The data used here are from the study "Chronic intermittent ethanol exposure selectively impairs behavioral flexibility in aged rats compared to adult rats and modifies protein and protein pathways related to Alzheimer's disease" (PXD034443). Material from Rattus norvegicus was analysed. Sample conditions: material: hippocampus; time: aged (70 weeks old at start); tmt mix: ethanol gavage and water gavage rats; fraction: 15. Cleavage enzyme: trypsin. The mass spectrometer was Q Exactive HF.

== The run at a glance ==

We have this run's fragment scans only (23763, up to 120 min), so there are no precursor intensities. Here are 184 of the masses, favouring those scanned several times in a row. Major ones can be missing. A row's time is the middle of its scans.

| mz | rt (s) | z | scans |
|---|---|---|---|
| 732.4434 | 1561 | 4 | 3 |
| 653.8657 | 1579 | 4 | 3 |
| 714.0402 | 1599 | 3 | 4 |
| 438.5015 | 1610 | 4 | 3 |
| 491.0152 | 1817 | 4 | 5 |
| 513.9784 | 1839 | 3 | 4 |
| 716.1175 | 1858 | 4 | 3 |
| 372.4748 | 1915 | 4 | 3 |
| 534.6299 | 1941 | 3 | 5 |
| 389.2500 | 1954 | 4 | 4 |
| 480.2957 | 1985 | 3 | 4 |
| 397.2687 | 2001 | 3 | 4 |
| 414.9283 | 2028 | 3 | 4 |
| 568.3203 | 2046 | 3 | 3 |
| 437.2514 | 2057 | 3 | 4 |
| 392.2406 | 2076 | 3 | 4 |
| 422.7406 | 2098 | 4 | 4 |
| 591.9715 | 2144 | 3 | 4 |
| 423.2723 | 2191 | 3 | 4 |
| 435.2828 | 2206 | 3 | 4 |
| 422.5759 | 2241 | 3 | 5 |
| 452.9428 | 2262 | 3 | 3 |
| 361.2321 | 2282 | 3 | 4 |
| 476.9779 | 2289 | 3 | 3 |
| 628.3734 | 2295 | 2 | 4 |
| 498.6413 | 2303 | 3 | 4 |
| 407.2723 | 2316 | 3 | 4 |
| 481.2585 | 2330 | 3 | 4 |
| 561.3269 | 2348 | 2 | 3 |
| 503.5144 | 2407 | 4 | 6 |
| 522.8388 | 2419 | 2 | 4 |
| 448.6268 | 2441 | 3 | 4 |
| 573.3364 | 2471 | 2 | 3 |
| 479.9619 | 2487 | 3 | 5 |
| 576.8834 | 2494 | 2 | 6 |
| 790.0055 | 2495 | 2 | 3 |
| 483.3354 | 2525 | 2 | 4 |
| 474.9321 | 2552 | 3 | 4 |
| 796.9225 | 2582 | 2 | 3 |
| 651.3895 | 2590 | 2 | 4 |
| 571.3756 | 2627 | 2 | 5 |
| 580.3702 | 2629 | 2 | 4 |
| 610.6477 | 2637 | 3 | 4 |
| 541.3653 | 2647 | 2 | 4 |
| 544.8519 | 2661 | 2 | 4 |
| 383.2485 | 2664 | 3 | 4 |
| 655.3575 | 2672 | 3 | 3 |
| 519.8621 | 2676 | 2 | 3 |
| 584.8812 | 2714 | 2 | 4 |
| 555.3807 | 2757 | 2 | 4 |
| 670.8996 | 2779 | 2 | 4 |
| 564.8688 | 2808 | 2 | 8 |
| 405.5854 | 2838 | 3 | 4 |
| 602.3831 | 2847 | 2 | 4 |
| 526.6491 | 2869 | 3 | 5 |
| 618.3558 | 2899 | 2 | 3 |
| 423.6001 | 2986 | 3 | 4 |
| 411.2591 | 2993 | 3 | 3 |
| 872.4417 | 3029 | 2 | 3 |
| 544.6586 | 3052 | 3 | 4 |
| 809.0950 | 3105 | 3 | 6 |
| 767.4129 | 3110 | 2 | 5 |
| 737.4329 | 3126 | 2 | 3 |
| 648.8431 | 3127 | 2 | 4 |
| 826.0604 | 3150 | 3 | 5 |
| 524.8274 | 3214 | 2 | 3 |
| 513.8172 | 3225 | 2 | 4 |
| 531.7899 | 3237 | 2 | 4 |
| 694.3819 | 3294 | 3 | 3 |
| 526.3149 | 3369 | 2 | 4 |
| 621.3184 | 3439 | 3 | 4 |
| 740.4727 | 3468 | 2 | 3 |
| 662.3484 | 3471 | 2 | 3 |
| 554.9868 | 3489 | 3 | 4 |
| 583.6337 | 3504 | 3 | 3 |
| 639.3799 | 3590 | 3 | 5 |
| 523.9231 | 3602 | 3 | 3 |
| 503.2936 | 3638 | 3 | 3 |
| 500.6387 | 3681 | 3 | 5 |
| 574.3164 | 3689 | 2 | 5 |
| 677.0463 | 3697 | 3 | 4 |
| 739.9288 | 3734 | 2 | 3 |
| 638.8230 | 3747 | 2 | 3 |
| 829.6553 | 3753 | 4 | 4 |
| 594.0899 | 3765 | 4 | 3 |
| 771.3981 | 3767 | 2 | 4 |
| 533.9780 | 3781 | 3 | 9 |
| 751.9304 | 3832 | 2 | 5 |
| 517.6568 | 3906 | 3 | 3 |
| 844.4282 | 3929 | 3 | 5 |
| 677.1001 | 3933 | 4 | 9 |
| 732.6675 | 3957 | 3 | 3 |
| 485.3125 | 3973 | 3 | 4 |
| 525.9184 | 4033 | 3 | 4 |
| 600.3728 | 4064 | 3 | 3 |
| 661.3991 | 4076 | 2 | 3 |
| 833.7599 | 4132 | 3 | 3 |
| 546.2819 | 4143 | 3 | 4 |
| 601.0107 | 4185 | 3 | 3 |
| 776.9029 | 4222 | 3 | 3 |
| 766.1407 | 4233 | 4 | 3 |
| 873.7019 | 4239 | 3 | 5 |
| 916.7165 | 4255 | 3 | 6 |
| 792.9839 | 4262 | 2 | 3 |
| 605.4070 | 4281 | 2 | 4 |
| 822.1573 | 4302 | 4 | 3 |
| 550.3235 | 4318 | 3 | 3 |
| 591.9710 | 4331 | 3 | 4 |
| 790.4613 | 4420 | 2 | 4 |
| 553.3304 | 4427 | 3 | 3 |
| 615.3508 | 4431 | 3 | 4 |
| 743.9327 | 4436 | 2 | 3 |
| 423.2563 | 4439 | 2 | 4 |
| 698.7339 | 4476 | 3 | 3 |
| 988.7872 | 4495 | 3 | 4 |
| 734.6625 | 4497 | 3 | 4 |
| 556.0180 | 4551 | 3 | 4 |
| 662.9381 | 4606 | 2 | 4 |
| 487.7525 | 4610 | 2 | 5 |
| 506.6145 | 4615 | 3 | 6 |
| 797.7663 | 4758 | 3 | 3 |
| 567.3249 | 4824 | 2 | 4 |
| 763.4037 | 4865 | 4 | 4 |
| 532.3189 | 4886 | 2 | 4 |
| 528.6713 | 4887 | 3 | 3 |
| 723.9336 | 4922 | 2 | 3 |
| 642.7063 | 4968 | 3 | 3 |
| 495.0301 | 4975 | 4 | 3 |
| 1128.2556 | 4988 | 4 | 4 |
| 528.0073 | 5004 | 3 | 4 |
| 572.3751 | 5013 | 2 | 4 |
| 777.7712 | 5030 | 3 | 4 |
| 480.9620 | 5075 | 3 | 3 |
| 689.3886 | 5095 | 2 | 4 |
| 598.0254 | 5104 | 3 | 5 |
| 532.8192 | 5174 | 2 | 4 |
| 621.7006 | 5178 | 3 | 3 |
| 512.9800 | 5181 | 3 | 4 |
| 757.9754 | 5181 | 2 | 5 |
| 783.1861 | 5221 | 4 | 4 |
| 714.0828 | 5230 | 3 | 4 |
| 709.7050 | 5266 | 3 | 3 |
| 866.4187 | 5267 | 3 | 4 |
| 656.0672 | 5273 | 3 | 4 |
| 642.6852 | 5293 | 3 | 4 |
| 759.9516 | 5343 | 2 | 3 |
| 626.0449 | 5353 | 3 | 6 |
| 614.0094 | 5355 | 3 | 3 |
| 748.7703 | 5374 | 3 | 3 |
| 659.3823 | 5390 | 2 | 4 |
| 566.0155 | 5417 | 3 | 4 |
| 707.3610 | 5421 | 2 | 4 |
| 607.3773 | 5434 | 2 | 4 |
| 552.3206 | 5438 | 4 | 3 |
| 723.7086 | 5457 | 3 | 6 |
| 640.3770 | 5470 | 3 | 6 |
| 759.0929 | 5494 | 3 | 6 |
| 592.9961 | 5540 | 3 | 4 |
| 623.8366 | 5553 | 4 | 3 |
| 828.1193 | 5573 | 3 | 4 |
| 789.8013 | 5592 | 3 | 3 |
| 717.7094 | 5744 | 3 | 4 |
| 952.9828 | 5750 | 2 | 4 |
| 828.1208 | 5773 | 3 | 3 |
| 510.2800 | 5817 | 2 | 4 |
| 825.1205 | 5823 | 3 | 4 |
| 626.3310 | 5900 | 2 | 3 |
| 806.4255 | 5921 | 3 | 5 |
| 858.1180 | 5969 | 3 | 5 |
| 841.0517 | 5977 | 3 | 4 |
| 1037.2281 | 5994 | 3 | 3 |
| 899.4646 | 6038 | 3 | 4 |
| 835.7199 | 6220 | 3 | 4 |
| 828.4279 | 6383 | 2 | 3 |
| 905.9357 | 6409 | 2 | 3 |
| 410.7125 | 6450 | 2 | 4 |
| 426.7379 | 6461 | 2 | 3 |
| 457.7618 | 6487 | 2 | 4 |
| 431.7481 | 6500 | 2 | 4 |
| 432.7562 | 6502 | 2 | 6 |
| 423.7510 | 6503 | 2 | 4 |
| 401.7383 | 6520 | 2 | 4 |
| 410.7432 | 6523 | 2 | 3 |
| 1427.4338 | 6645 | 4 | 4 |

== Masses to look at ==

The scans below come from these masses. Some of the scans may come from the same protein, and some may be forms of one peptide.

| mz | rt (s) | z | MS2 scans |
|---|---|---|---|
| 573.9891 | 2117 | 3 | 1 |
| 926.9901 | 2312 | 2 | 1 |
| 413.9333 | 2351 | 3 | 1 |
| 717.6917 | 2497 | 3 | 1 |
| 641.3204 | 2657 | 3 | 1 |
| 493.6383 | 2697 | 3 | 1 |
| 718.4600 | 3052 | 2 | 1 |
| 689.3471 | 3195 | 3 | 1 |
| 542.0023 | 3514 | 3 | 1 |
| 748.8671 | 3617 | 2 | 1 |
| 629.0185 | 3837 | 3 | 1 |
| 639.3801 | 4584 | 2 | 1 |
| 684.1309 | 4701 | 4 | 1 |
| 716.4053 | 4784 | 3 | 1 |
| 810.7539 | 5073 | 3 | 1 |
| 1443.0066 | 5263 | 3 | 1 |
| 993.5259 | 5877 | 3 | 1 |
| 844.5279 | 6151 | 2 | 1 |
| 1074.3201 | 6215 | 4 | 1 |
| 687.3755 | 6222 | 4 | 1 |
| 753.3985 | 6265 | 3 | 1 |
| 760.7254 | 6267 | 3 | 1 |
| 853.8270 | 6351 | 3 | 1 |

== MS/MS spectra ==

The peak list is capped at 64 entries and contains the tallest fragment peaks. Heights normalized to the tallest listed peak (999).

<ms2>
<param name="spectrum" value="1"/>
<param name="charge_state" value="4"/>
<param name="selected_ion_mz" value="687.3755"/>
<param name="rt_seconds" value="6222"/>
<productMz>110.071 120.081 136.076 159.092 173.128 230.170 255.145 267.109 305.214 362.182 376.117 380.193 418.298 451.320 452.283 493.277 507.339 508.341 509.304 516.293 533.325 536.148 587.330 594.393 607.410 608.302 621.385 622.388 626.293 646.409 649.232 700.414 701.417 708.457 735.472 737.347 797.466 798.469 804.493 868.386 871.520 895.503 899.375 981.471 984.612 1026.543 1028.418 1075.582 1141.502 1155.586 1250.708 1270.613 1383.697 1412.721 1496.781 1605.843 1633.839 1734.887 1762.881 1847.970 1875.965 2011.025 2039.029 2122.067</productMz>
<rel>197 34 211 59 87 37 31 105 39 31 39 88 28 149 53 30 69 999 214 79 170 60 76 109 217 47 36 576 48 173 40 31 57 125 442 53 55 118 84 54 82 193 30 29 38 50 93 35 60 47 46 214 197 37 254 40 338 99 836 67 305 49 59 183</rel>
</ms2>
Best candidate: (+304.21)-FGIIC(+57.02)MEDLIHEIYTVGK(+304.21)
Probability: 0.99
Competing matches: none close
Protein: Large ribosomal subunit protein uL30 (Rpl7, P05426)
Fragment annotation: 110.07 (immonium H) | 120.08 (immonium F) | 136.08 (immonium Y) | 267.11 (int. HE) | 305.21 (intact tag) | 362.18 (int. IHE-H2O) | 376.12 (int. MED) | 380.19 (int. IHE) | 451.32 (y(1)) | 452.28 (b(1)) | 493.28 (int. LIHE) | 508.34 (y(2)) | 509.30 (b(2)) | 536.15 (int. C(+57.02)MED) | 594.39 (a(3)) | 607.41 (y(3)) | 622.39 (b(3)) | 708.46 (y(4)) | 735.47 (b(4)) | 871.52 (y(5)) | 895.50 (b(5)) | 984.61 (y(6)) | 1026.54 (b(6)) | 1155.59 (b(7)) | 1250.71 (y(8)) | 1270.61 (b(8)) | 1383.70 (b(9)) | 1496.78 (b(10)) | 1605.84 (a(11)) | 1633.84 (b(11)) | 1734.89 (a(12)) | 1762.88 (b(12)) | 1847.97 (a(13)) | 1875.97 (b(13)) | 2011.03 (a(14)) | 2039.03 (b(14)) | 2122.07 (b(15)-H2O)

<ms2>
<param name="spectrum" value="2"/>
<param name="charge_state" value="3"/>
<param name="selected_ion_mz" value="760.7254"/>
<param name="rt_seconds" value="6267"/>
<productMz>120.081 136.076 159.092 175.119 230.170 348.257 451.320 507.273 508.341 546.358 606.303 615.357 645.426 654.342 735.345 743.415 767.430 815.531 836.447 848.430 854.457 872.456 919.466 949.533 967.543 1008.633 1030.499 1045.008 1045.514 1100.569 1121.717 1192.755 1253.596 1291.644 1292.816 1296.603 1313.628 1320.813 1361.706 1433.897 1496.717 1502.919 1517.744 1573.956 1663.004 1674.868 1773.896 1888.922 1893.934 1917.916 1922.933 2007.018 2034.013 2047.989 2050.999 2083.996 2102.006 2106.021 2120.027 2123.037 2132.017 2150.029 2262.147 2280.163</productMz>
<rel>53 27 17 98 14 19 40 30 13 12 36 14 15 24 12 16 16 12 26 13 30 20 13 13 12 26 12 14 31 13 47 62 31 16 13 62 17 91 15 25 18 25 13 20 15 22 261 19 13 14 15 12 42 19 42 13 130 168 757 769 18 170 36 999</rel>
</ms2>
Best candidate: unknown

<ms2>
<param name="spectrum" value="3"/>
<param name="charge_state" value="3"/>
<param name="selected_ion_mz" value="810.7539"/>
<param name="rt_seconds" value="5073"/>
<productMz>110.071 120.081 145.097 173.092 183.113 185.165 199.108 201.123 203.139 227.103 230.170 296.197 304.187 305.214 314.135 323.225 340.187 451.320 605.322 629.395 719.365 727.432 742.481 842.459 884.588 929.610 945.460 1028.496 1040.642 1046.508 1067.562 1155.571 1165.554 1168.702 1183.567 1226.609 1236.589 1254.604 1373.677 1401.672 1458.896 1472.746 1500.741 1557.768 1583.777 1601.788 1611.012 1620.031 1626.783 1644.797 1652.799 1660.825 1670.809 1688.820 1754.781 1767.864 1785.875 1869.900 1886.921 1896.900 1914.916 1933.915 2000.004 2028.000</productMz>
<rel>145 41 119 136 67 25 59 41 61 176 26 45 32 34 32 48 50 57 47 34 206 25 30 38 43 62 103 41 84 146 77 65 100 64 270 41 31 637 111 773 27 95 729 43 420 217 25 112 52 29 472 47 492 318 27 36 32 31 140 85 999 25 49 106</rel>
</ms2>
Best candidate: (+304.21)-NDANPETHAFVTSPEIVTAL
Probability: 0.99
Competing matches: none close
Protein: Aconitate hydratase, mitochondrial (Aco2, Q9ER34)
Fragment annotation: 110.07 (immonium H) | 120.08 (immonium F) | 145.10 (int. TA-CO) | 173.09 (int. TA) | 183.11 (int. VT-H2O) | 199.11 (int. PE-CO) | 201.12 (int. VT) | 203.14 (y(2)) | 227.10 (int. PE) | 304.19 (y(3)) | 305.21 (intact tag) | 314.14 (int. SPE) | 340.19 (int. PEI) | 605.32 (b(3)) | 719.37 (b(4)) | 945.46 (b(6)) | 1028.50 (b(7)-H2O) | 1046.51 (b(7)) | 1155.57 (a(8)) | 1165.55 (b(8)-H2O) | 1183.57 (b(8)) | 1226.61 (a(9)) | 1236.59 (b(9)-H2O) | 1254.60 (b(9)) | 1373.68 (a(10)) | 1401.67 (b(10)) | 1472.75 (a(11)) | 1500.74 (b(11)) | 1583.78 (b(12)-H2O) | 1601.79 (b(12)) | 1660.83 (a(13)) | 1670.81 (b(13)-H2O) | 1688.82 (b(13)) | 1767.86 (b(14)-H2O) | 1785.88 (b(14)) | 1886.92 (a(15)) | 1896.90 (b(15)-H2O) | 1914.92 (b(15)) | 2000.00 (a(16)) | 2028.00 (b(16))

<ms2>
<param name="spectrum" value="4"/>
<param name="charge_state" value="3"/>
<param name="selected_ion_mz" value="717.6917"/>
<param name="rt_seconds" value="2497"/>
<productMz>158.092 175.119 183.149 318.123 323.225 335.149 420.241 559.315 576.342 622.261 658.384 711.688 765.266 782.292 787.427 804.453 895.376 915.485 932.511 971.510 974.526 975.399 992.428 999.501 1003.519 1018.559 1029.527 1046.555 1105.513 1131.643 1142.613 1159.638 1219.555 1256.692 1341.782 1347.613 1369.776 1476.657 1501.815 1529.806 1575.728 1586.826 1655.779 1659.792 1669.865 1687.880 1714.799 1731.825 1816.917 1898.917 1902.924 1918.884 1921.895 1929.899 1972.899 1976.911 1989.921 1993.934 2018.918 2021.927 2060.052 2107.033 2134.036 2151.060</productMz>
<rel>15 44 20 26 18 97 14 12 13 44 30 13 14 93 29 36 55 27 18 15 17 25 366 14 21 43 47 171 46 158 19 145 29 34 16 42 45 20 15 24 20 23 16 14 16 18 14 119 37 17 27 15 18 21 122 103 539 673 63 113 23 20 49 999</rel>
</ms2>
Best candidate: (+304.21)-DRVEQNLPLC(+57.02)GTEC(+57.02)R
Probability: 0.99
Competing matches: none close
Protein: Protein AAR2 homolog (Aar2, A0A0G2K0P7)
Fragment annotation: 158.09 (y(1)-NH3) | 175.12 (y(1)) | 318.12 (y(2)-NH3) | 335.15 (y(2)) | 420.24 (b(1)) | 559.32 (b(2)-NH3) | 576.34 (b(2)) | 622.26 (y(5)) | 658.38 (b(3)-NH3) | 711.69 (parent-H2O 3+) | 765.27 (y(6)-NH3) | 782.29 (y(6)) | 787.43 (b(4)-NH3) | 804.45 (b(4)) | 895.38 (y(7)) | 915.49 (b(5)-NH3) | 932.51 (b(5)) | 975.40 (y(8)-NH3) | 992.43 (y(8)) | 1018.56 (a(6)) | 1029.53 (b(6)-NH3) | 1046.56 (b(6)) | 1105.51 (y(9)) | 1131.64 (a(7)) | 1142.61 (b(7)-NH3) | 1159.64 (b(7)) | 1219.56 (y(10)) | 1256.69 (b(8)) | 1341.78 (a(9)) | 1347.61 (y(11)) | 1369.78 (b(9)) | 1476.66 (y(12)) | 1501.82 (a(10)) | 1529.81 (b(10)) | 1575.73 (y(13)) | 1586.83 (b(11)) | 1669.87 (b(12)-H2O) | 1687.88 (b(12)) | 1714.80 (y(14)-NH3) | 1731.83 (y(14)) | 1816.92 (b(13)) | 2151.06 (parent)

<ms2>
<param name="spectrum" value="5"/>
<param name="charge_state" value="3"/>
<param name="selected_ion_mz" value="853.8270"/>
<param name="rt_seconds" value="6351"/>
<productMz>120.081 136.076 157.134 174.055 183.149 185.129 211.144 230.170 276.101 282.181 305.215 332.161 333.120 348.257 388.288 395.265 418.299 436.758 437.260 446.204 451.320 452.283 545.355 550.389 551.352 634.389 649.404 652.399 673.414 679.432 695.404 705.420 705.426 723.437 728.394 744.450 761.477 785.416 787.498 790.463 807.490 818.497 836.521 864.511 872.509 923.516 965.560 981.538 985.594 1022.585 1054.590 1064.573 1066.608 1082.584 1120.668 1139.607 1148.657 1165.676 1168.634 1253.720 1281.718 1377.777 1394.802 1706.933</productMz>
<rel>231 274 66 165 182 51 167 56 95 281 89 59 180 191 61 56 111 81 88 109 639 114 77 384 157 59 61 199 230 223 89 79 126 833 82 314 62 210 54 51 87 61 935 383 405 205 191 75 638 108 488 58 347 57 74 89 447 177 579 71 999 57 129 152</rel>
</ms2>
Best candidate: (+304.21)-FVTAIW(+31.99)NLLVTTGQEVK(+304.21)
Probability: 0.90
Competing matches: none close
Protein: Exportin-2 (Cse1l, A0ABK0L107)
Fragment annotation: 120.08 (immonium F) | 157.13 (int. AI-CO) | 185.13 (int. AI) | 305.22 (intact tag) | 332.16 (int. IW(+31.99)) | 333.12 (int. W(+31.99)N) | 446.20 (int. IW(+31.99)N) | 451.32 (y(1)) | 452.28 (b(1)) | 550.39 (y(2)) | 551.35 (b(2)) | 634.39 (b(3)-H2O) | 652.40 (b(3)) | 679.43 (y(3)) | 705.43 (b(4)-H2O) | 723.44 (b(4)) | 790.46 (y(4)-NH3) | 807.49 (y(4)) | 836.52 (b(5)) | 864.51 (y(5)) | 965.56 (y(6)) | 1054.59 (b(6)) | 1066.61 (y(7)) | 1148.66 (y(8)-NH3) | 1165.68 (y(8)) | 1168.63 (b(7)) | 1253.72 (a(8)) | 1281.72 (b(8)) | 1377.78 (b(9)-NH3) | 1394.80 (b(9)) | 1706.93 (y(12)-NH3)

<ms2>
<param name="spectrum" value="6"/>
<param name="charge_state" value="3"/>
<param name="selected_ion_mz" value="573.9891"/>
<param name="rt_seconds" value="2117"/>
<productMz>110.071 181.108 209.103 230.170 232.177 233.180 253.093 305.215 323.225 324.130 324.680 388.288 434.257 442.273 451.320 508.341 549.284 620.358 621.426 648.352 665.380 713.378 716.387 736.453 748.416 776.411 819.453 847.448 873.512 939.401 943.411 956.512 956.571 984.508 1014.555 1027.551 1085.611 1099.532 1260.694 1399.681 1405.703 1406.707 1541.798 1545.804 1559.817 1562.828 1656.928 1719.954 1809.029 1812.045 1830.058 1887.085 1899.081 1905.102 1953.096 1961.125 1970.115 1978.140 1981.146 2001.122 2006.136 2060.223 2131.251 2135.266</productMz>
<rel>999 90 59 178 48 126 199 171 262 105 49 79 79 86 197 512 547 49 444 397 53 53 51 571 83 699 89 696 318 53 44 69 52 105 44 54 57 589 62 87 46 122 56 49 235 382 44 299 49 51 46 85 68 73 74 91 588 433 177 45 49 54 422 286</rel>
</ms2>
Best candidate: (+304.21)-EDVQAHDLGK(+304.21)
Probability: 0.99
Competing matches: none close
Protein: 60 kDa heat shock protein, mitochondrial (Hspd1, P63039)
Fragment annotation: 110.07 (immonium H) | 181.11 (int. AH-CO) | 209.10 (int. AH) | 253.09 (int. HD) | 305.22 (intact tag) | 324.13 (int. AHD) | 434.26 (b(1)) | 451.32 (y(1)) | 508.34 (y(2)) | 549.28 (b(2)) | 620.36 (a(3)) | 621.43 (y(3)) | 648.35 (b(3)) | 736.45 (y(4)) | 748.42 (a(4)) | 776.41 (b(4)) | 819.45 (a(5)) | 847.45 (b(5)) | 873.51 (y(5)) | 956.51 (a(6)) | 984.51 (b(6)) | 1099.53 (b(7)) | 1719.95 (parent)

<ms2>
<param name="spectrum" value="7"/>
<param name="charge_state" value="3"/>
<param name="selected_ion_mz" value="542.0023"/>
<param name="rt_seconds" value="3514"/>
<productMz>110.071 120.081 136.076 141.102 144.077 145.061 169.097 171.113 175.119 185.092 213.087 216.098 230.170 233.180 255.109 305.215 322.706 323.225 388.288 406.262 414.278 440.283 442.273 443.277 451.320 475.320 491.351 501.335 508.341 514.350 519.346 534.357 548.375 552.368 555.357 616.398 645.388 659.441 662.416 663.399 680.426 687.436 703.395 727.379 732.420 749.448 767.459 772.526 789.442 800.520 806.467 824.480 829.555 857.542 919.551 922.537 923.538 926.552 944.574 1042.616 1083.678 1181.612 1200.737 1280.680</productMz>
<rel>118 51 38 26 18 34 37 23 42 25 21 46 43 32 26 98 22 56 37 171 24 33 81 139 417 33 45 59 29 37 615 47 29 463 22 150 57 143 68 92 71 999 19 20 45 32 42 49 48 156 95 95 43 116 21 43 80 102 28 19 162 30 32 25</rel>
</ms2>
Best candidate: (+304.21)-TLPALGSQTK(+304.21)
Probability: 0.99
Competing matches: none close
Protein: Dual specificity protein phosphatase 12 (Dusp12, Q9JIM4)
Fragment annotation: 141.10 (int. PA-CO) | 145.06 (int. GS) | 169.10 (int. PA) | 171.11 (int. LG) | 216.10 (int. SQ) | 305.22 (intact tag) | 406.26 (b(1)) | 451.32 (y(1)) | 491.35 (a(2)) | 501.34 (b(2)-H2O) | 519.35 (b(2)) | 534.36 (y(2)-H2O) | 552.37 (y(2)) | 616.40 (b(3)) | 659.44 (a(4)) | 662.42 (y(3)-H2O) | 663.40 (y(3)-NH3) | 680.43 (y(3)) | 687.44 (b(4)) | 749.45 (y(4)-H2O) | 767.46 (y(4)) | 772.53 (a(5)) | 800.52 (b(5)) | 806.47 (y(5)-H2O) | 824.48 (y(5)) | 857.54 (b(6)) | 919.55 (y(6)-H2O) | 944.57 (b(7)) | 1200.74 (y(9)-H2O)

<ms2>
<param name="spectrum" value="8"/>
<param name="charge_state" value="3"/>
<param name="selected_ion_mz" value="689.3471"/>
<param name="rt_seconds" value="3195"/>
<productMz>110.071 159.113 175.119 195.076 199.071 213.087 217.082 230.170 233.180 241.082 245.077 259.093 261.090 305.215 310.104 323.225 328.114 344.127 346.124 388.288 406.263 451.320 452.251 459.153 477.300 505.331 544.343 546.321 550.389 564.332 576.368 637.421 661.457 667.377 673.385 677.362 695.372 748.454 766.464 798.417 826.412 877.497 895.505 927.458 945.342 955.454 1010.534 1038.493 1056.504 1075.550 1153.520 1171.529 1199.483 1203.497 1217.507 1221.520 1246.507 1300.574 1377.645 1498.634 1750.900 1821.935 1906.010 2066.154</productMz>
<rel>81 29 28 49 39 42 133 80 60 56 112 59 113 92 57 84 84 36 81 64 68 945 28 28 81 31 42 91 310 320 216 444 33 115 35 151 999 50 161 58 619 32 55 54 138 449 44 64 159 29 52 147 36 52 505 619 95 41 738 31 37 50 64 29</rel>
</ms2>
Best candidate: (+304.21)-TASMMETDEESVK(+304.21)
Probability: 0.99
Competing matches: none close
Protein: Solute carrier family 25 member 36 (Slc25a36, D4ACN9)
Fragment annotation: 199.07 (int. TD-H2O) | 217.08 (int. TD) | 241.08 (int. EE-H2O) | 245.08 (int. DE) | 259.09 (int. EE) | 261.09 (int. ME) | 305.22 (intact tag) | 328.11 (int. ETD-H2O) | 346.12 (int. ETD) | 406.26 (b(1)) | 451.32 (y(1)) | 477.30 (b(2)) | 546.32 (b(3)-H2O) | 550.39 (y(2)) | 564.33 (b(3)) | 637.42 (y(3)) | 667.38 (a(4)) | 677.36 (b(4)-H2O) | 695.37 (b(4)) | 748.45 (y(4)-H2O) | 766.46 (y(4)) | 798.42 (a(5)) | 826.41 (b(5)) | 877.50 (y(5)-H2O) | 895.51 (y(5)) | 927.46 (a(6)) | 955.45 (b(6)) | 1010.53 (y(6)) | 1038.49 (b(7)-H2O) | 1056.50 (b(7)) | 1153.52 (b(8)-H2O) | 1171.53 (b(8)) | 1300.57 (b(9)) | 1498.63 (b(11)-H2O)

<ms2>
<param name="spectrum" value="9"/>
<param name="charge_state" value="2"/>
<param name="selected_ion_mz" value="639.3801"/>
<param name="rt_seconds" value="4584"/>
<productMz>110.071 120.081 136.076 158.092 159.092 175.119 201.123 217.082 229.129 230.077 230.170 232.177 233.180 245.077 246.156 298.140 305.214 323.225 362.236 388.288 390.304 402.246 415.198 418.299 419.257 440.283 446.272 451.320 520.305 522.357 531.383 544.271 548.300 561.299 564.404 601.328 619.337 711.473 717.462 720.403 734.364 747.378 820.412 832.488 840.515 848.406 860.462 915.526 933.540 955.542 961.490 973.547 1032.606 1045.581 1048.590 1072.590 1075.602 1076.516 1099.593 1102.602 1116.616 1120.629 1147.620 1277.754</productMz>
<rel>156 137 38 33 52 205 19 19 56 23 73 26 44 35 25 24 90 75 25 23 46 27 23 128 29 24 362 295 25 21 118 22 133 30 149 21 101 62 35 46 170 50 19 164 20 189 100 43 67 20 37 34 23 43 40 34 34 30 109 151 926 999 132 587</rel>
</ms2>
Best candidate: (+304.21)-LLWDTVAR
Probability: 0.99
Competing matches: none close
Protein: Phospholipid-transporting ATPase ABCA3 (Abca3, A0A0G2K1Q8)
Fragment annotation: 158.09 (y(1)-NH3) | 159.09 (immonium W) | 175.12 (y(1)) | 229.13 (y(2)-NH3) | 246.16 (y(2)) | 305.21 (intact tag) | 390.30 (a(1)) | 415.20 (int. LWD) | 418.30 (b(1)) | 446.27 (y(4)) | 531.38 (b(2)) | 544.27 (y(5)-NH3) | 561.30 (y(5)) | 717.46 (b(3)) | 747.38 (y(6)) | 832.49 (b(4)) | 860.46 (y(7)) | 915.53 (b(5)-H2O) | 933.54 (b(5)) | 1032.61 (b(6)) | 1277.75 (parent)

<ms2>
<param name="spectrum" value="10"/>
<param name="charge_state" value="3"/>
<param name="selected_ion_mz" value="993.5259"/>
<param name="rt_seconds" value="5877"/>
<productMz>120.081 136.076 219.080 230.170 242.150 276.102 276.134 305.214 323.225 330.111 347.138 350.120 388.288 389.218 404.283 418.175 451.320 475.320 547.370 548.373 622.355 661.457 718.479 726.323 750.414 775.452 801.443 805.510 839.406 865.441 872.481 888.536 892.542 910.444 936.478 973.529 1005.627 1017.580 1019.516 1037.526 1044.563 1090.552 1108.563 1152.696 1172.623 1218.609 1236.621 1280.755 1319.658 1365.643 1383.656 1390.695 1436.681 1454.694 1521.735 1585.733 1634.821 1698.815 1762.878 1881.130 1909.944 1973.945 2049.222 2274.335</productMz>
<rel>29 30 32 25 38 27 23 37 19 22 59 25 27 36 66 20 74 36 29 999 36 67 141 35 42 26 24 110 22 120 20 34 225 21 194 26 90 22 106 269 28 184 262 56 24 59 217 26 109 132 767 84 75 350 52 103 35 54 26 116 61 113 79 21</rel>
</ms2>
Best candidate: (+304.21)-VAM(+15.99)QDATAQM(+15.99)AMLQFISSGLPK(+304.21)
Probability: 0.98
Competing matches: none close
Protein: Aconitate hydratase, mitochondrial (Aco2, Q9ER34)
Fragment annotation: 120.08 (immonium F) | 219.08 (int. AM(+15.99)) | 242.15 (int. LQ) | 276.10 (int. M(+15.99)Q) | 276.13 (int. QF) | 305.21 (intact tag) | 347.14 (int. AM(+15.99)Q) | 350.12 (int. M(+15.99)AM) | 389.22 (int. LQF) | 404.28 (b(1)) | 418.18 (int. AQM(+15.99)A) | 451.32 (y(1)) | 475.32 (b(2)) | 548.37 (y(2)) | 622.36 (b(3)) | 661.46 (y(3)) | 718.48 (y(4)) | 750.41 (b(4)) | 801.44 (b(5)-CH4SO) | 805.51 (y(5)) | 865.44 (b(5)) | 872.48 (b(6)-CH4SO) | 892.54 (y(6)) | 936.48 (b(6)) | 973.53 (b(7)-CH4SO) | 1005.63 (y(7)) | 1019.52 (b(7)-H2O) | 1037.53 (b(7)) | 1044.56 (b(8)-CH4SO) | 1090.55 (b(8)-H2O) | 1108.56 (b(8)) | 1152.70 (y(8)) | 1172.62 (b(9)-CH4SO) | 1218.61 (b(9)-H2O) | 1236.62 (b(9)) | 1280.76 (y(9)) | 1319.66 (b(10)-CH4SO) | 1365.64 (b(10)-H2O) | 1383.66 (b(10)) | 1390.70 (b(11)-CH4SO) | 1436.68 (b(11)-H2O) | 1454.69 (b(11)) | 1521.74 (b(12)-CH4SO) | 1585.73 (b(12)) | 1634.82 (b(13)-CH4SO) | 1698.82 (b(13)) | 1762.88 (b(14)-CH4SO) | 1909.94 (b(15)-CH4SO) | 1973.95 (b(15))

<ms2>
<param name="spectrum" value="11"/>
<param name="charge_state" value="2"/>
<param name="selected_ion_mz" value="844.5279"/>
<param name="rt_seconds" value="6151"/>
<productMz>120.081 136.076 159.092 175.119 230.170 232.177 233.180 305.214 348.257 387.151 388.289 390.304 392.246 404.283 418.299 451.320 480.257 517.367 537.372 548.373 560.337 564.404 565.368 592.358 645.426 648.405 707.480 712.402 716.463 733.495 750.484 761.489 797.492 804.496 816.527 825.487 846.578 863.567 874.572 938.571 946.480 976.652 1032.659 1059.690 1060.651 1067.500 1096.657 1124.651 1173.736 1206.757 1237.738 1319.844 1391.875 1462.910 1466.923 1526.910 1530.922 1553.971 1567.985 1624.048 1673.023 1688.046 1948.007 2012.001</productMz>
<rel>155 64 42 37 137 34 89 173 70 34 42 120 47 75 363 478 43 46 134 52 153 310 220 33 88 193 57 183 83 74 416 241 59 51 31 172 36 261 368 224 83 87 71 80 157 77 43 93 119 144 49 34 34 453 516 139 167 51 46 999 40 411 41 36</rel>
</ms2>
Best candidate: (+304.21)-LFM(+15.99)ILWLK(+304.21)
Probability: 0.99
Competing matches: none close
Protein: Chloride intracellular channel protein (Clic4, G3V8C4) (or a close relative)
Fragment annotation: 120.08 (immonium F) | 159.09 (immonium W) | 305.21 (intact tag) | 390.30 (a(1)) | 418.30 (b(1)) | 451.32 (y(1)) | 537.37 (a(2)) | 564.40 (y(2)) | 565.37 (b(2)) | 648.41 (b(3)-CH4SO) | 712.40 (b(3)) | 750.48 (y(3)) | 761.49 (b(4)-CH4SO) | 797.49 (a(4)) | 825.49 (b(4)) | 863.57 (y(4)) | 874.57 (b(5)-CH4SO) | 938.57 (b(5)) | 976.65 (y(5)) | 1059.69 (y(6)-CH4SO) | 1060.65 (b(6)-CH4SO) | 1096.66 (a(6)) | 1124.65 (b(6)) | 1173.74 (b(7)-CH4SO) | 1206.76 (y(7)-CH4SO) | 1237.74 (b(7)) | 1688.05 (parent)

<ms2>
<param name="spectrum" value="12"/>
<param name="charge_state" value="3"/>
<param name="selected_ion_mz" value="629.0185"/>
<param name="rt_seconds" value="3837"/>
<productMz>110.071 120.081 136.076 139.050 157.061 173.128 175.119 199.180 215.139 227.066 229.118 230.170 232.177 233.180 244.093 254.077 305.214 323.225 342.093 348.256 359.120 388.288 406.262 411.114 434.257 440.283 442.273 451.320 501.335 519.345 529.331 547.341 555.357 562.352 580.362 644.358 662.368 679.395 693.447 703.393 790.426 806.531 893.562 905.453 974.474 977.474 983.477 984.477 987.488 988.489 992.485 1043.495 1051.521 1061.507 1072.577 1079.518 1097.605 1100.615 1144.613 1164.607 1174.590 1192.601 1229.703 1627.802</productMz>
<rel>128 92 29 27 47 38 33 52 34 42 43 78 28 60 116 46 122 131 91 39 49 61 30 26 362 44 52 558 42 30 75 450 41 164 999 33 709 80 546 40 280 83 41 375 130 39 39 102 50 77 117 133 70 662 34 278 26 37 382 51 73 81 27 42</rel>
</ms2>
Best candidate: (+304.21)-ELDQDSSLIEK(+304.21)
Probability: 0.99
Competing matches: none close
Protein: Sterile alpha motif domain containing 9 like (Samd9l, A0A8I6AKY8)
Fragment annotation: 229.12 (int. LD) | 244.09 (int. DQ) | 305.21 (intact tag) | 359.12 (int. DQD) | 406.26 (a(1)) | 434.26 (b(1)) | 451.32 (y(1)) | 519.35 (a(2)) | 529.33 (b(2)-H2O) | 547.34 (b(2)) | 562.35 (y(2)-H2O) | 580.36 (y(2)) | 644.36 (b(3)-H2O) | 662.37 (b(3)) | 693.45 (y(3)) | 790.43 (b(4)) | 806.53 (y(4)) | 893.56 (y(5)) | 905.45 (b(5)) | 974.47 (b(6)-H2O) | 992.49 (b(6)) | 1051.52 (a(7)) | 1061.51 (b(7)-H2O) | 1079.52 (b(7)) | 1164.61 (a(8)) | 1174.59 (b(8)-H2O) | 1192.60 (b(8))

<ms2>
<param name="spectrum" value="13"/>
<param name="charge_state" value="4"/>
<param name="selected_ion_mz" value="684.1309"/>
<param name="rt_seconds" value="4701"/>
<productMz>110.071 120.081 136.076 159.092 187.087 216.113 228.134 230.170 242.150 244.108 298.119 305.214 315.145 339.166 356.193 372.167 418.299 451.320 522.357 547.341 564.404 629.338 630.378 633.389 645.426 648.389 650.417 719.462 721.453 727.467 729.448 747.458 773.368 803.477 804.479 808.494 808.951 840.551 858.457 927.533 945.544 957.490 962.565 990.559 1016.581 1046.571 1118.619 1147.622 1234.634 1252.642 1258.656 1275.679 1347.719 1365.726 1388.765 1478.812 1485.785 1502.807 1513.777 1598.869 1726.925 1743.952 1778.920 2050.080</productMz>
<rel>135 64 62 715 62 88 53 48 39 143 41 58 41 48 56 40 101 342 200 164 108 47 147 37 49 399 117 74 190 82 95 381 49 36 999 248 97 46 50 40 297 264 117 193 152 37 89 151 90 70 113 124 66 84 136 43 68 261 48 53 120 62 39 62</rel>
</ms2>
Best candidate: (+304.21)-LETVGWQLNLQMAHSAQAK(+304.21)
Probability: 0.99
Competing matches: none close
Protein: COMM domain containing 10 (Commd10, Q68FS9)
Fragment annotation: 110.07 (immonium H) | 159.09 (immonium W) | 216.11 (int. GW-CO) | 228.13 (int. LN) | 242.15 (int. QL) | 244.11 (int. GW) | 305.21 (intact tag) | 315.15 (int. WQ) | 356.19 (int. QLN) | 372.17 (int. GWQ) | 418.30 (b(1)) | 451.32 (y(1)) | 522.36 (y(2)) | 547.34 (b(2)) | 629.34 (y(9)-H2O 2+) | 630.38 (b(3)-H2O) | 633.39 (y(3)-NH3) | 648.39 (b(3)) | 650.42 (y(3)) | 719.46 (a(4)) | 721.45 (y(4)) | 729.45 (b(4)-H2O) | 747.46 (b(4)) | 804.48 (b(5)) | 927.53 (y(6)-H2O) | 945.54 (y(6)) | 962.57 (a(6)) | 990.56 (b(6)) | 1016.58 (y(7)) | 1118.62 (b(7)) | 1147.62 (y(8)) | 1258.66 (y(9)-NH3) | 1275.68 (y(9)) | 1388.77 (y(10)) | 1485.79 (y(11)-NH3) | 1502.81 (y(11)) | 1598.87 (y(12)-NH3) | 1726.93 (y(13)-NH3) | 1743.95 (y(13))

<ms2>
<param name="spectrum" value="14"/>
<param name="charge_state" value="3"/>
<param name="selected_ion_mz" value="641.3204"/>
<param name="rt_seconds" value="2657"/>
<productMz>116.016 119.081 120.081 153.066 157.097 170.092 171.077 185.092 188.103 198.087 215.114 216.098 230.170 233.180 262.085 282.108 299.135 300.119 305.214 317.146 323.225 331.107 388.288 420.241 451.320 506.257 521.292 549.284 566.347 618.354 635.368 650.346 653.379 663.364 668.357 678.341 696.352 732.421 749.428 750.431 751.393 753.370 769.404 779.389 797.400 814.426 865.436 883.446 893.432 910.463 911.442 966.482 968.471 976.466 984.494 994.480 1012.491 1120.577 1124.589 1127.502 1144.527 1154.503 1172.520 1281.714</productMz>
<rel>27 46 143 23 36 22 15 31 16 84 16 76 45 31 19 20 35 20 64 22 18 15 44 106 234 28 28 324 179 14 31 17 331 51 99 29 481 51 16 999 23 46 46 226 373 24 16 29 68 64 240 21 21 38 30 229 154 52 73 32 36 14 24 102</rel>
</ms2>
Best candidate: (+304.21)-DEFTNTC(+57.02)PSDK(+304.21)
Probability: 0.99
Competing matches: none close
Protein: Chloride intracellular channel protein (Clic4, G3V8C4)
Fragment annotation: 120.08 (immonium F) | 157.10 (int. PS-CO) | 185.09 (int. PS) | 188.10 (int. TN-CO) | 198.09 (int. TN-H2O) | 216.10 (int. TN) | 262.09 (int. TC(+57.02)) | 282.11 (int. PSD-H2O) | 299.14 (int. TNT-H2O) | 300.12 (int. PSD) | 305.21 (intact tag) | 317.15 (int. TNT) | 420.24 (b(1)) | 451.32 (y(1)) | 506.26 (y(6) 2+) | 521.29 (a(2)) | 549.28 (b(2)) | 566.35 (y(2)) | 635.37 (y(3)-H2O) | 653.38 (y(3)) | 668.36 (a(3)) | 678.34 (b(3)-H2O) | 696.35 (b(3)) | 732.42 (y(4)-H2O) | 750.43 (y(4)) | 769.40 (a(4)) | 779.39 (b(4)-H2O) | 797.40 (b(4)) | 883.45 (a(5)) | 893.43 (b(5)-H2O) | 910.46 (y(5)) | 911.44 (b(5)) | 984.49 (a(6)) | 994.48 (b(6)-H2O) | 1012.49 (b(6)) | 1144.53 (a(7)) | 1154.50 (b(7)-H2O) | 1172.52 (b(7))

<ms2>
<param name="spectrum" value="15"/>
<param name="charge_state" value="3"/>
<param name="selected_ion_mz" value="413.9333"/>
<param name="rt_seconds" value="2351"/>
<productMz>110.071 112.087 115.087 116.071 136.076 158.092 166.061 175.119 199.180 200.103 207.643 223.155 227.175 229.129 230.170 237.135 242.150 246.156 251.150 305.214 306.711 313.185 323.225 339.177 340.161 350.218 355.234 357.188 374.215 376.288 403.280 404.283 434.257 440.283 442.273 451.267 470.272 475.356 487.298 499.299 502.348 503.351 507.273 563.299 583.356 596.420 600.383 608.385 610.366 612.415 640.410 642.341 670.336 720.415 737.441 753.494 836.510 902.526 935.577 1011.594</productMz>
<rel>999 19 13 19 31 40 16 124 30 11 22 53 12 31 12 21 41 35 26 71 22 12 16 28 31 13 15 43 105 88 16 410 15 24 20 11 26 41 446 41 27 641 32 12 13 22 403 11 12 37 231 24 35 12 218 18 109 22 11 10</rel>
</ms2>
Best candidate: (+304.21)-VVHIIQAR
Probability: 0.99
Competing matches: none close
Protein: Bromodomain-containing protein 2 (Brd2, Q6MGA9)
Fragment annotation: 110.07 (immonium H) | 112.09 (immonium R-NH3) | 158.09 (y(1)-NH3) | 175.12 (y(1)) | 199.18 (int. II-CO) | 200.10 (int. QA) | 223.16 (int. HI-CO) | 227.18 (int. II) | 229.13 (y(2)-NH3) | 237.14 (int. VH) | 242.15 (int. IQ) | 246.16 (y(2)) | 251.15 (int. HI) | 305.21 (intact tag) | 313.19 (int. IQA) | 350.22 (int. VHI) | 355.23 (int. IIQ) | 357.19 (y(3)-NH3) | 374.22 (y(3)) | 376.29 (a(1)) | 404.28 (b(1)) | 470.27 (y(4)-NH3) | 475.36 (a(2)) | 487.30 (y(4)) | 503.35 (b(2)) | 583.36 (y(5)-NH3) | 600.38 (y(5)) | 612.42 (a(3)) | 640.41 (b(3)) | 720.42 (y(6)-NH3) | 737.44 (y(6)) | 753.49 (b(4)) | 836.51 (y(7))

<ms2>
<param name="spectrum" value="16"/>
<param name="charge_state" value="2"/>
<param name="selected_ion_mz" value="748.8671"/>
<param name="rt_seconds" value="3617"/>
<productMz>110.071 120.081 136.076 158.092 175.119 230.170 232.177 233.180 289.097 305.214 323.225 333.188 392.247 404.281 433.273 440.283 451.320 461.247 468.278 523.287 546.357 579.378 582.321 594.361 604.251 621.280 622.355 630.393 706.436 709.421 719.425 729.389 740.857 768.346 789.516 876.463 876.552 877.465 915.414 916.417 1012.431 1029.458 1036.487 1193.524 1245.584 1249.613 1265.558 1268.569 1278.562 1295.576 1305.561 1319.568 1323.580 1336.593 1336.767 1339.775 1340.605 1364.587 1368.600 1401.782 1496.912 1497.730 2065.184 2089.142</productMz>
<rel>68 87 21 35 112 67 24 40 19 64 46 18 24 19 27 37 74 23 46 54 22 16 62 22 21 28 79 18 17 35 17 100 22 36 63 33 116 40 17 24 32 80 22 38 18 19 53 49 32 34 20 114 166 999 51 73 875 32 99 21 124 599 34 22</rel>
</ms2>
Best candidate: (+304.21)-YNFFC(+57.02)QGTR
Probability: 0.99
Competing matches: none close
Protein: Very long chain fatty acid elongase 5 (Elovl5, Q920L7)
Fragment annotation: 120.08 (immonium F) | 136.08 (immonium Y) | 158.09 (y(1)-NH3) | 175.12 (y(1)) | 305.21 (intact tag) | 333.19 (y(3)) | 440.28 (a(1)) | 461.25 (y(4)) | 468.28 (b(1)) | 582.32 (b(2)) | 604.25 (y(5)-NH3) | 621.28 (y(5)) | 729.39 (b(3)) | 768.35 (y(6)) | 876.46 (b(4)) | 915.41 (y(7)) | 1012.43 (y(8)-NH3) | 1029.46 (y(8)) | 1036.49 (b(5))

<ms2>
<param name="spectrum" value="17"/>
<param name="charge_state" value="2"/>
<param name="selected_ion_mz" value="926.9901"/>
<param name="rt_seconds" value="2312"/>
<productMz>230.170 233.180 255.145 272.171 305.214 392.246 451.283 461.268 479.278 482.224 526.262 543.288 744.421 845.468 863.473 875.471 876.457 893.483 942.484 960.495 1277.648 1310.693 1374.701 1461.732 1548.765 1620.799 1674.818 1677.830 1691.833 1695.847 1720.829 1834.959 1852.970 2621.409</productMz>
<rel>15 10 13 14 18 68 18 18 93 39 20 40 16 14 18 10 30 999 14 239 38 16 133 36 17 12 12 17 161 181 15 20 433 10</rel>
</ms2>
Best candidate: (+304.21)-SSPPATDPGPVPSSPR
Probability: 0.99
Competing matches: none close
Protein: UBX domain-containing protein 1 (Ubxn1, Q499N6)
Fragment annotation: 255.15 (y(2)-NH3) | 272.17 (y(2)) | 305.21 (intact tag) | 392.25 (b(1)) | 451.28 (a(2)) | 461.27 (b(2)-H2O) | 479.28 (b(2)) | 482.22 (int. PPATD) | 526.26 (y(5)-NH3) | 543.29 (y(5)) | 744.42 (b(5)) | 845.47 (b(6)) | 875.47 (y(9)-H2O) | 876.46 (y(9)-NH3) | 893.48 (y(9)) | 942.48 (b(7)-H2O) | 960.50 (b(7)) | 1277.65 (y(13)) | 1310.69 (b(11)) | 1374.70 (y(14)) | 1461.73 (y(15)) | 1852.97 (parent)

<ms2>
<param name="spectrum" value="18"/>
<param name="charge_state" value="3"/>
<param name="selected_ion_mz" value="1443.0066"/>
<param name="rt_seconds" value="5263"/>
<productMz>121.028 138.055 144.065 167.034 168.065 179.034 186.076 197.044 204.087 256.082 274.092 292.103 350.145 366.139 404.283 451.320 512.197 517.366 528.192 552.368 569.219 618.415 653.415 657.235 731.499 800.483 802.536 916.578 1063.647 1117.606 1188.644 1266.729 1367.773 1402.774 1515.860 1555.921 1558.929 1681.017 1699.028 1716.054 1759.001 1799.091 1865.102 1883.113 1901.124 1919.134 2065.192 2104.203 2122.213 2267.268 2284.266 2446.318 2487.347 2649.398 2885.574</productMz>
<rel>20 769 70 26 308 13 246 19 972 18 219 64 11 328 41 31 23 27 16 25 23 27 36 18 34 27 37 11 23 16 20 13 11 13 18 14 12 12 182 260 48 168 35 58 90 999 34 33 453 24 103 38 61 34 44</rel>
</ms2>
Best candidate: (+304.21)-VLTLANFTTK(+304.21), glycosylated (about 2611 Da of glycan, composition uncertain)
Probability: 0.90
Competing matches: none close
Protein: Thy-1 membrane glycoprotein (Thy1, P01830)
Fragment annotation: 138.06 (ox HexNAc fragment) | 144.07 (ox HexNAc fragment) | 168.07 (ox HexNAc-2H2O) | 186.08 (ox HexNAc-H2O) | 204.09 (ox HexNAc) | 274.09 (ox NeuAc-H2O) | 292.10 (ox NeuAc) | 366.14 (ox HexHexNAc) | 404.28 (b(1)) | 451.32 (y(1)) | 517.37 (b(2)) | 528.19 (ox Hex2HexNAc) | 552.37 (y(2)) | 618.42 (b(3)) | 653.42 (y(3)) | 657.24 (ox HexHexNAcNeuAc) | 731.50 (b(4)) | 800.48 (y(4)) | 802.54 (b(5)) | 916.58 (b(6)) | 1063.65 (b(7)) | 1716.05 (Y0) | 1919.13 (Y1) | 2122.21 (Y2) | 2284.27 (Y3) | 2446.32 (Y4)

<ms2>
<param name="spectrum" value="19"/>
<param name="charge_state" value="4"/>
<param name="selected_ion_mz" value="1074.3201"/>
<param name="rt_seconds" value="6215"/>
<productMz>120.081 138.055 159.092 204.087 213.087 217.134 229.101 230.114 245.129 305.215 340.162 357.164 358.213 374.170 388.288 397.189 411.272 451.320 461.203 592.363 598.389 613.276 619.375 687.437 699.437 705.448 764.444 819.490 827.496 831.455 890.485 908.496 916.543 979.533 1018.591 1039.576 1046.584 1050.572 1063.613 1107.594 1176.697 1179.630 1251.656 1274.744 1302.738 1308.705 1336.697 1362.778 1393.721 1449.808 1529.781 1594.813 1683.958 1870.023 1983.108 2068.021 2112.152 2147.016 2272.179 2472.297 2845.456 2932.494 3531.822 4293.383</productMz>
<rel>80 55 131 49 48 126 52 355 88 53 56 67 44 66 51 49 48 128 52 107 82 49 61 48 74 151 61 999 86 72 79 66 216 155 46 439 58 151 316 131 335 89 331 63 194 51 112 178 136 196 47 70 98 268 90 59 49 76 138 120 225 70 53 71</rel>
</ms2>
Best candidate: (+304.21)-SLSLNPFLWSPFESLC(+57.02)EIGEK(+304.21)PDPDQTFK(+304.21)
Probability: 0.99
Competing matches: none close
Protein: Cell division cycle protein 27 homolog (Cdc27, Q4V8A2)
Fragment annotation: 120.08 (immonium F) | 159.09 (immonium W) | 213.09 (int. PD) | 217.13 (int. PF-CO) | 230.11 (int. QT) | 245.13 (int. PF) | 305.22 (intact tag) | 358.21 (int. PFL) | 374.17 (int. PFE) | 451.32 (y(1)) | 461.20 (int. SPFE) | 592.36 (b(3)) | 598.39 (y(2)) | 619.38 (int. GEK(+304.21)) | 687.44 (b(4)-H2O) | 699.44 (y(3)) | 705.45 (b(4)) | 819.49 (b(5)) | 827.50 (y(4)) | 916.54 (b(6)) | 1039.58 (y(6)) | 1046.58 (b(7)-NH3) | 1063.61 (b(7)) | 1176.70 (b(8)) | 1251.66 (y(8)) | 1362.78 (b(9)) | 1449.81 (b(10)) | 1683.96 (y(9)) | 1870.02 (y(11)) | 1983.11 (y(12)) | 2112.15 (y(13)) | 2272.18 (y(14)) | 2472.30 (y(16)) | 2845.46 (y(19)) | 2932.49 (y(20))

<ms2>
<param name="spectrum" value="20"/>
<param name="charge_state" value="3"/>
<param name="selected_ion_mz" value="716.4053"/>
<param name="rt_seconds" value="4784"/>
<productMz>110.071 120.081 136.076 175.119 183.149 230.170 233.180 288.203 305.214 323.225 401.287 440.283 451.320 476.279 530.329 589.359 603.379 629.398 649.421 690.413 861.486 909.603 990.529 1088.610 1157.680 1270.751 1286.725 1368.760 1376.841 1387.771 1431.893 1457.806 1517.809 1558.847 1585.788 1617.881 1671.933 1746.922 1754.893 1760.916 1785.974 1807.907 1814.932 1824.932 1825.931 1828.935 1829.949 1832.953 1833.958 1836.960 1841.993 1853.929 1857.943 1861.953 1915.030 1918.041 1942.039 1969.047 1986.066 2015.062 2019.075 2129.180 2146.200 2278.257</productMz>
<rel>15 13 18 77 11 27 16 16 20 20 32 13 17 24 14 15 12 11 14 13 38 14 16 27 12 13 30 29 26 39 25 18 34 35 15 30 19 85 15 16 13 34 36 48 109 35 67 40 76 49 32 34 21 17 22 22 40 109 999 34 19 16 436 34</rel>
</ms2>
Best candidate: none found

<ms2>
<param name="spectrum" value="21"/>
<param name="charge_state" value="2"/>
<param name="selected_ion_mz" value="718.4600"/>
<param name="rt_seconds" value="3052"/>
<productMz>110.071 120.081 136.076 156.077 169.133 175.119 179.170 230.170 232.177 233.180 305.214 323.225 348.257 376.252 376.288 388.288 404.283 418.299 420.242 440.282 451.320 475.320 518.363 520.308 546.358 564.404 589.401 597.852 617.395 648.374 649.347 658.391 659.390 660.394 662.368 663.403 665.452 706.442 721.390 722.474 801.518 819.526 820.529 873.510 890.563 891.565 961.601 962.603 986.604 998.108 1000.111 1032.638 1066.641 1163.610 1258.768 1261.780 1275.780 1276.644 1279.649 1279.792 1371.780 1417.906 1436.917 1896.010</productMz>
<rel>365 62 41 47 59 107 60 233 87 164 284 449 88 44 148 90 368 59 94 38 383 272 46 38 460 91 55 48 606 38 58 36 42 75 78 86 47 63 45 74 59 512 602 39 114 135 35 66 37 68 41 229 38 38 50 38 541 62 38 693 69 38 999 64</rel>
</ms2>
Best candidate: (+304.21)-VAAAPGTLK(+304.21)
Probability: 0.99
Competing matches: none close
Protein: a variant or close relative of Large ribosomal subunit protein uL30 (Rpl7, P05426)
Fragment annotation: 305.21 (intact tag) | 376.29 (a(1)) | 404.28 (b(1)) | 451.32 (y(1)) | 475.32 (b(2)) | 518.36 (a(3)) | 546.36 (b(3)) | 564.40 (y(2)) | 589.40 (a(4)) | 617.40 (b(4)) | 665.45 (y(3)) | 722.47 (y(4)) | 801.52 (y(5)-H2O) | 819.53 (y(5)) | 890.56 (y(6)) | 961.60 (y(7)) | 1032.64 (y(8))

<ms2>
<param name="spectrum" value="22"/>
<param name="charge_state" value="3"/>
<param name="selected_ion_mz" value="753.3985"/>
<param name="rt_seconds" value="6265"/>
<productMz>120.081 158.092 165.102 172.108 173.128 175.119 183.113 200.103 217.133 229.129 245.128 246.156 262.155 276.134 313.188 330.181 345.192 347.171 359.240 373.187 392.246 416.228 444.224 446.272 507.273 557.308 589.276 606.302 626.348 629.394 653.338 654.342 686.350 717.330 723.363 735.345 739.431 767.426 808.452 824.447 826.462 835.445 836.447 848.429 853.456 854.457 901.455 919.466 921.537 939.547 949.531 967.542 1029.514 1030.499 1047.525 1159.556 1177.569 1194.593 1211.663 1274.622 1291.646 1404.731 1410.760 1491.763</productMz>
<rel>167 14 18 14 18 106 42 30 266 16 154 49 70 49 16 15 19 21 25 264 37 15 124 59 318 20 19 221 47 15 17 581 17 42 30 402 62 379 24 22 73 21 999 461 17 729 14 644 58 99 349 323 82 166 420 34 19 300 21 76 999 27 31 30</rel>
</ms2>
Best candidate: (+304.21)-SDFLSLPFQAIEC(+57.02)SLAR
Probability: 0.99
Competing matches: none close
Protein: Tudor and KH domain-containing protein (Tdrkh, A6K2Q7)
Fragment annotation: 120.08 (immonium F) | 158.09 (y(1)-NH3) | 172.11 (int. QA-CO) | 175.12 (y(1)) | 200.10 (int. QA) | 217.13 (int. PF-CO) | 229.13 (y(2)-NH3) | 245.13 (int. PF) | 246.16 (y(2)) | 276.13 (int. FQ) | 313.19 (int. QAI) | 347.17 (int. FQA) | 359.24 (y(3)) | 373.19 (int. PFQ) | 392.25 (b(1)) | 444.22 (int. PFQA) | 446.27 (y(4)) | 507.27 (b(2)) | 557.31 (int. PFQAI) | 589.28 (y(5)-NH3) | 606.30 (y(5)) | 626.35 (a(3)) | 654.34 (b(3)) | 686.35 (int. PFQAIE) | 717.33 (y(6)-H2O) | 735.35 (y(6)) | 739.43 (a(4)) | 767.43 (b(4)) | 826.46 (a(5)) | 836.45 (b(5)-H2O) | 848.43 (y(7)) | 854.46 (b(5)) | 901.46 (y(8)-H2O) | 919.47 (y(8)) | 939.55 (a(6)) | 949.53 (b(6)-H2O) | 967.54 (b(6)) | 1029.51 (y(9)-H2O) | 1030.50 (y(9)-NH3) | 1047.53 (y(9)) | 1177.57 (y(10)-NH3) | 1194.59 (y(10)) | 1211.66 (b(8)) | 1274.62 (y(11)-NH3) | 1291.65 (y(11)) | 1404.73 (y(12)) | 1410.76 (b(10)) | 1491.76 (y(13))

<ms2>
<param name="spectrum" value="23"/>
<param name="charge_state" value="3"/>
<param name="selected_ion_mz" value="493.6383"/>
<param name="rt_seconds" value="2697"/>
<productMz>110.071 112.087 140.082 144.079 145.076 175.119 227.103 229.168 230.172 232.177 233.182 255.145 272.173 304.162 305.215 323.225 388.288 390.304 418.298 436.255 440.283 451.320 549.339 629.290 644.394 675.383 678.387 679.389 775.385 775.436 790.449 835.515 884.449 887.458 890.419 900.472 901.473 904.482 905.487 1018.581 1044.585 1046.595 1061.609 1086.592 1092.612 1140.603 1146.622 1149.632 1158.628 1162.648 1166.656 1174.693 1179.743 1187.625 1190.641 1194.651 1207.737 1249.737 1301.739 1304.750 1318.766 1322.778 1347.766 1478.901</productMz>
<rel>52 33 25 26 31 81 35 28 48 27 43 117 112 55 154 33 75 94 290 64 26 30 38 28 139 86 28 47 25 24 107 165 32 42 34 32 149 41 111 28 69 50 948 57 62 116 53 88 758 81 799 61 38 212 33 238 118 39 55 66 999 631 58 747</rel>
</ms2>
Best candidate: (+304.21)-LPEMK(+304.21)PR
Probability: 0.99
Competing matches: none close
Protein: Protein AAR2 homolog (Aar2, A0A0G2K0P7)
Fragment annotation: 112.09 (immonium R-NH3) | 175.12 (y(1)) | 255.15 (y(2)-NH3) | 272.17 (y(2)) | 305.22 (intact tag) | 390.30 (a(1)) | 418.30 (b(1)) | 644.39 (b(3)) | 775.44 (b(4)) | 790.45 (int. PEMK(+304.21)) | 835.52 (y(4)) | 1044.59 (y(6)-NH3) | 1061.61 (y(6)) | 1179.74 (a(5)) | 1207.74 (b(5)) | 1478.90 (parent)

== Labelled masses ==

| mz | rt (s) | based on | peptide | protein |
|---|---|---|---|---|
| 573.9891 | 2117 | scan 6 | (+304.21)-EDVQAHDLGK(+304.21) | Hspd1 |
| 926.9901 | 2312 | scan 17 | (+304.21)-SSPPATDPGPVPSSPR | Ubxn1 |
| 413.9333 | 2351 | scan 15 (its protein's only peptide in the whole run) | (+304.21)-VVHIIQAR | Brd2 (rests on one peptide) |
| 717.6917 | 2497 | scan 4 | (+304.21)-DRVEQNLPLC(+57.02)GTEC(+57.02)R | Aar2 |
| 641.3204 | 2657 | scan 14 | (+304.21)-DEFTNTC(+57.02)PSDK(+304.21) | Clic4 |
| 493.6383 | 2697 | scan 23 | (+304.21)-LPEMK(+304.21)PR | Aar2 |
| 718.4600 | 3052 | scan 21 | (+304.21)-VAAAPGTLK(+304.21) | a variant or close relative of Rpl7 |
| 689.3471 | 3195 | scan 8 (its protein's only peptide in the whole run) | (+304.21)-TASMMETDEESVK(+304.21) | Slc25a36 (rests on one peptide) |
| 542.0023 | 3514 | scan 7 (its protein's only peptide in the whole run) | (+304.21)-TLPALGSQTK(+304.21) | Dusp12 (rests on one peptide) |
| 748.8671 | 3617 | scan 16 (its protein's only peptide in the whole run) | (+304.21)-YNFFC(+57.02)QGTR | Elovl5 (rests on one peptide) |
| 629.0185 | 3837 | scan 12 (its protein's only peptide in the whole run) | (+304.21)-ELDQDSSLIEK(+304.21) | Samd9l (rests on one peptide) |
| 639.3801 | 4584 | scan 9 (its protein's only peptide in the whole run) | (+304.21)-LLWDTVAR | Abca3 (rests on one peptide) |
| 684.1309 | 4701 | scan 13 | (+304.21)-LETVGWQLNLQMAHSAQAK(+304.21) | Commd10 |
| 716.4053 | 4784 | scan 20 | unlabelled | - |
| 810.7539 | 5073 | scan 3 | (+304.21)-NDANPETHAFVTSPEIVTAL | Aco2 |
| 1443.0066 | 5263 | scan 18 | (+304.21)-VLTLANFTTK(+304.21), glycosylated (about 2611 Da of glycan, composition uncertain) | Thy1 |
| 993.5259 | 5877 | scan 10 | (+304.21)-VAM(+15.99)QDATAQM(+15.99)AMLQFISSGLPK(+304.21) | Aco2 |
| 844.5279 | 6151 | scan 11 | (+304.21)-LFM(+15.99)ILWLK(+304.21) | Clic4 (or a close relative) |
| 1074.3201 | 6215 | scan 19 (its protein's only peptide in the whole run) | (+304.21)-SLSLNPFLWSPFESLC(+57.02)EIGEK(+304.21)PDPDQTFK(+304.21) | Cdc27 (rests on one peptide) |
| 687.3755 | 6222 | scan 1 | (+304.21)-FGIIC(+57.02)MEDLIHEIYTVGK(+304.21) | Rpl7 |
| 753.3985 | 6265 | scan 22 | (+304.21)-SDFLSLPFQAIEC(+57.02)SLAR | Tdrkh |
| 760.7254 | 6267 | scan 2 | unlabelled | - |
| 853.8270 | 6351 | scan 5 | (+304.21)-FVTAIW(+31.99)NLLVTTGQEVK(+304.21) | Cse1l |

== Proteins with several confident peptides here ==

- Scans 1 and 21: 2 peptides of Large ribosomal subunit protein uL30 (Rpl7, P05426) or of its close relatives.
- Scans 3 and 10: 2 peptides of Aconitate hydratase, mitochondrial (Aco2, Q9ER34). These scans cover residues 96-117 and 480-499 of its 780 residues.
- Scans 4 and 23: 2 peptides of Protein AAR2 homolog (Aar2, A0A0G2K0P7). These scans cover residues 208-222 and 231-237 of its 420 residues.
- Scans 11 and 14: 2 peptides of Chloride intracellular channel protein (Clic4, G3V8C4). These scans cover residues 41-48 and 228-238 of its 253 residues. 1 of the peptides could also come from a close relative.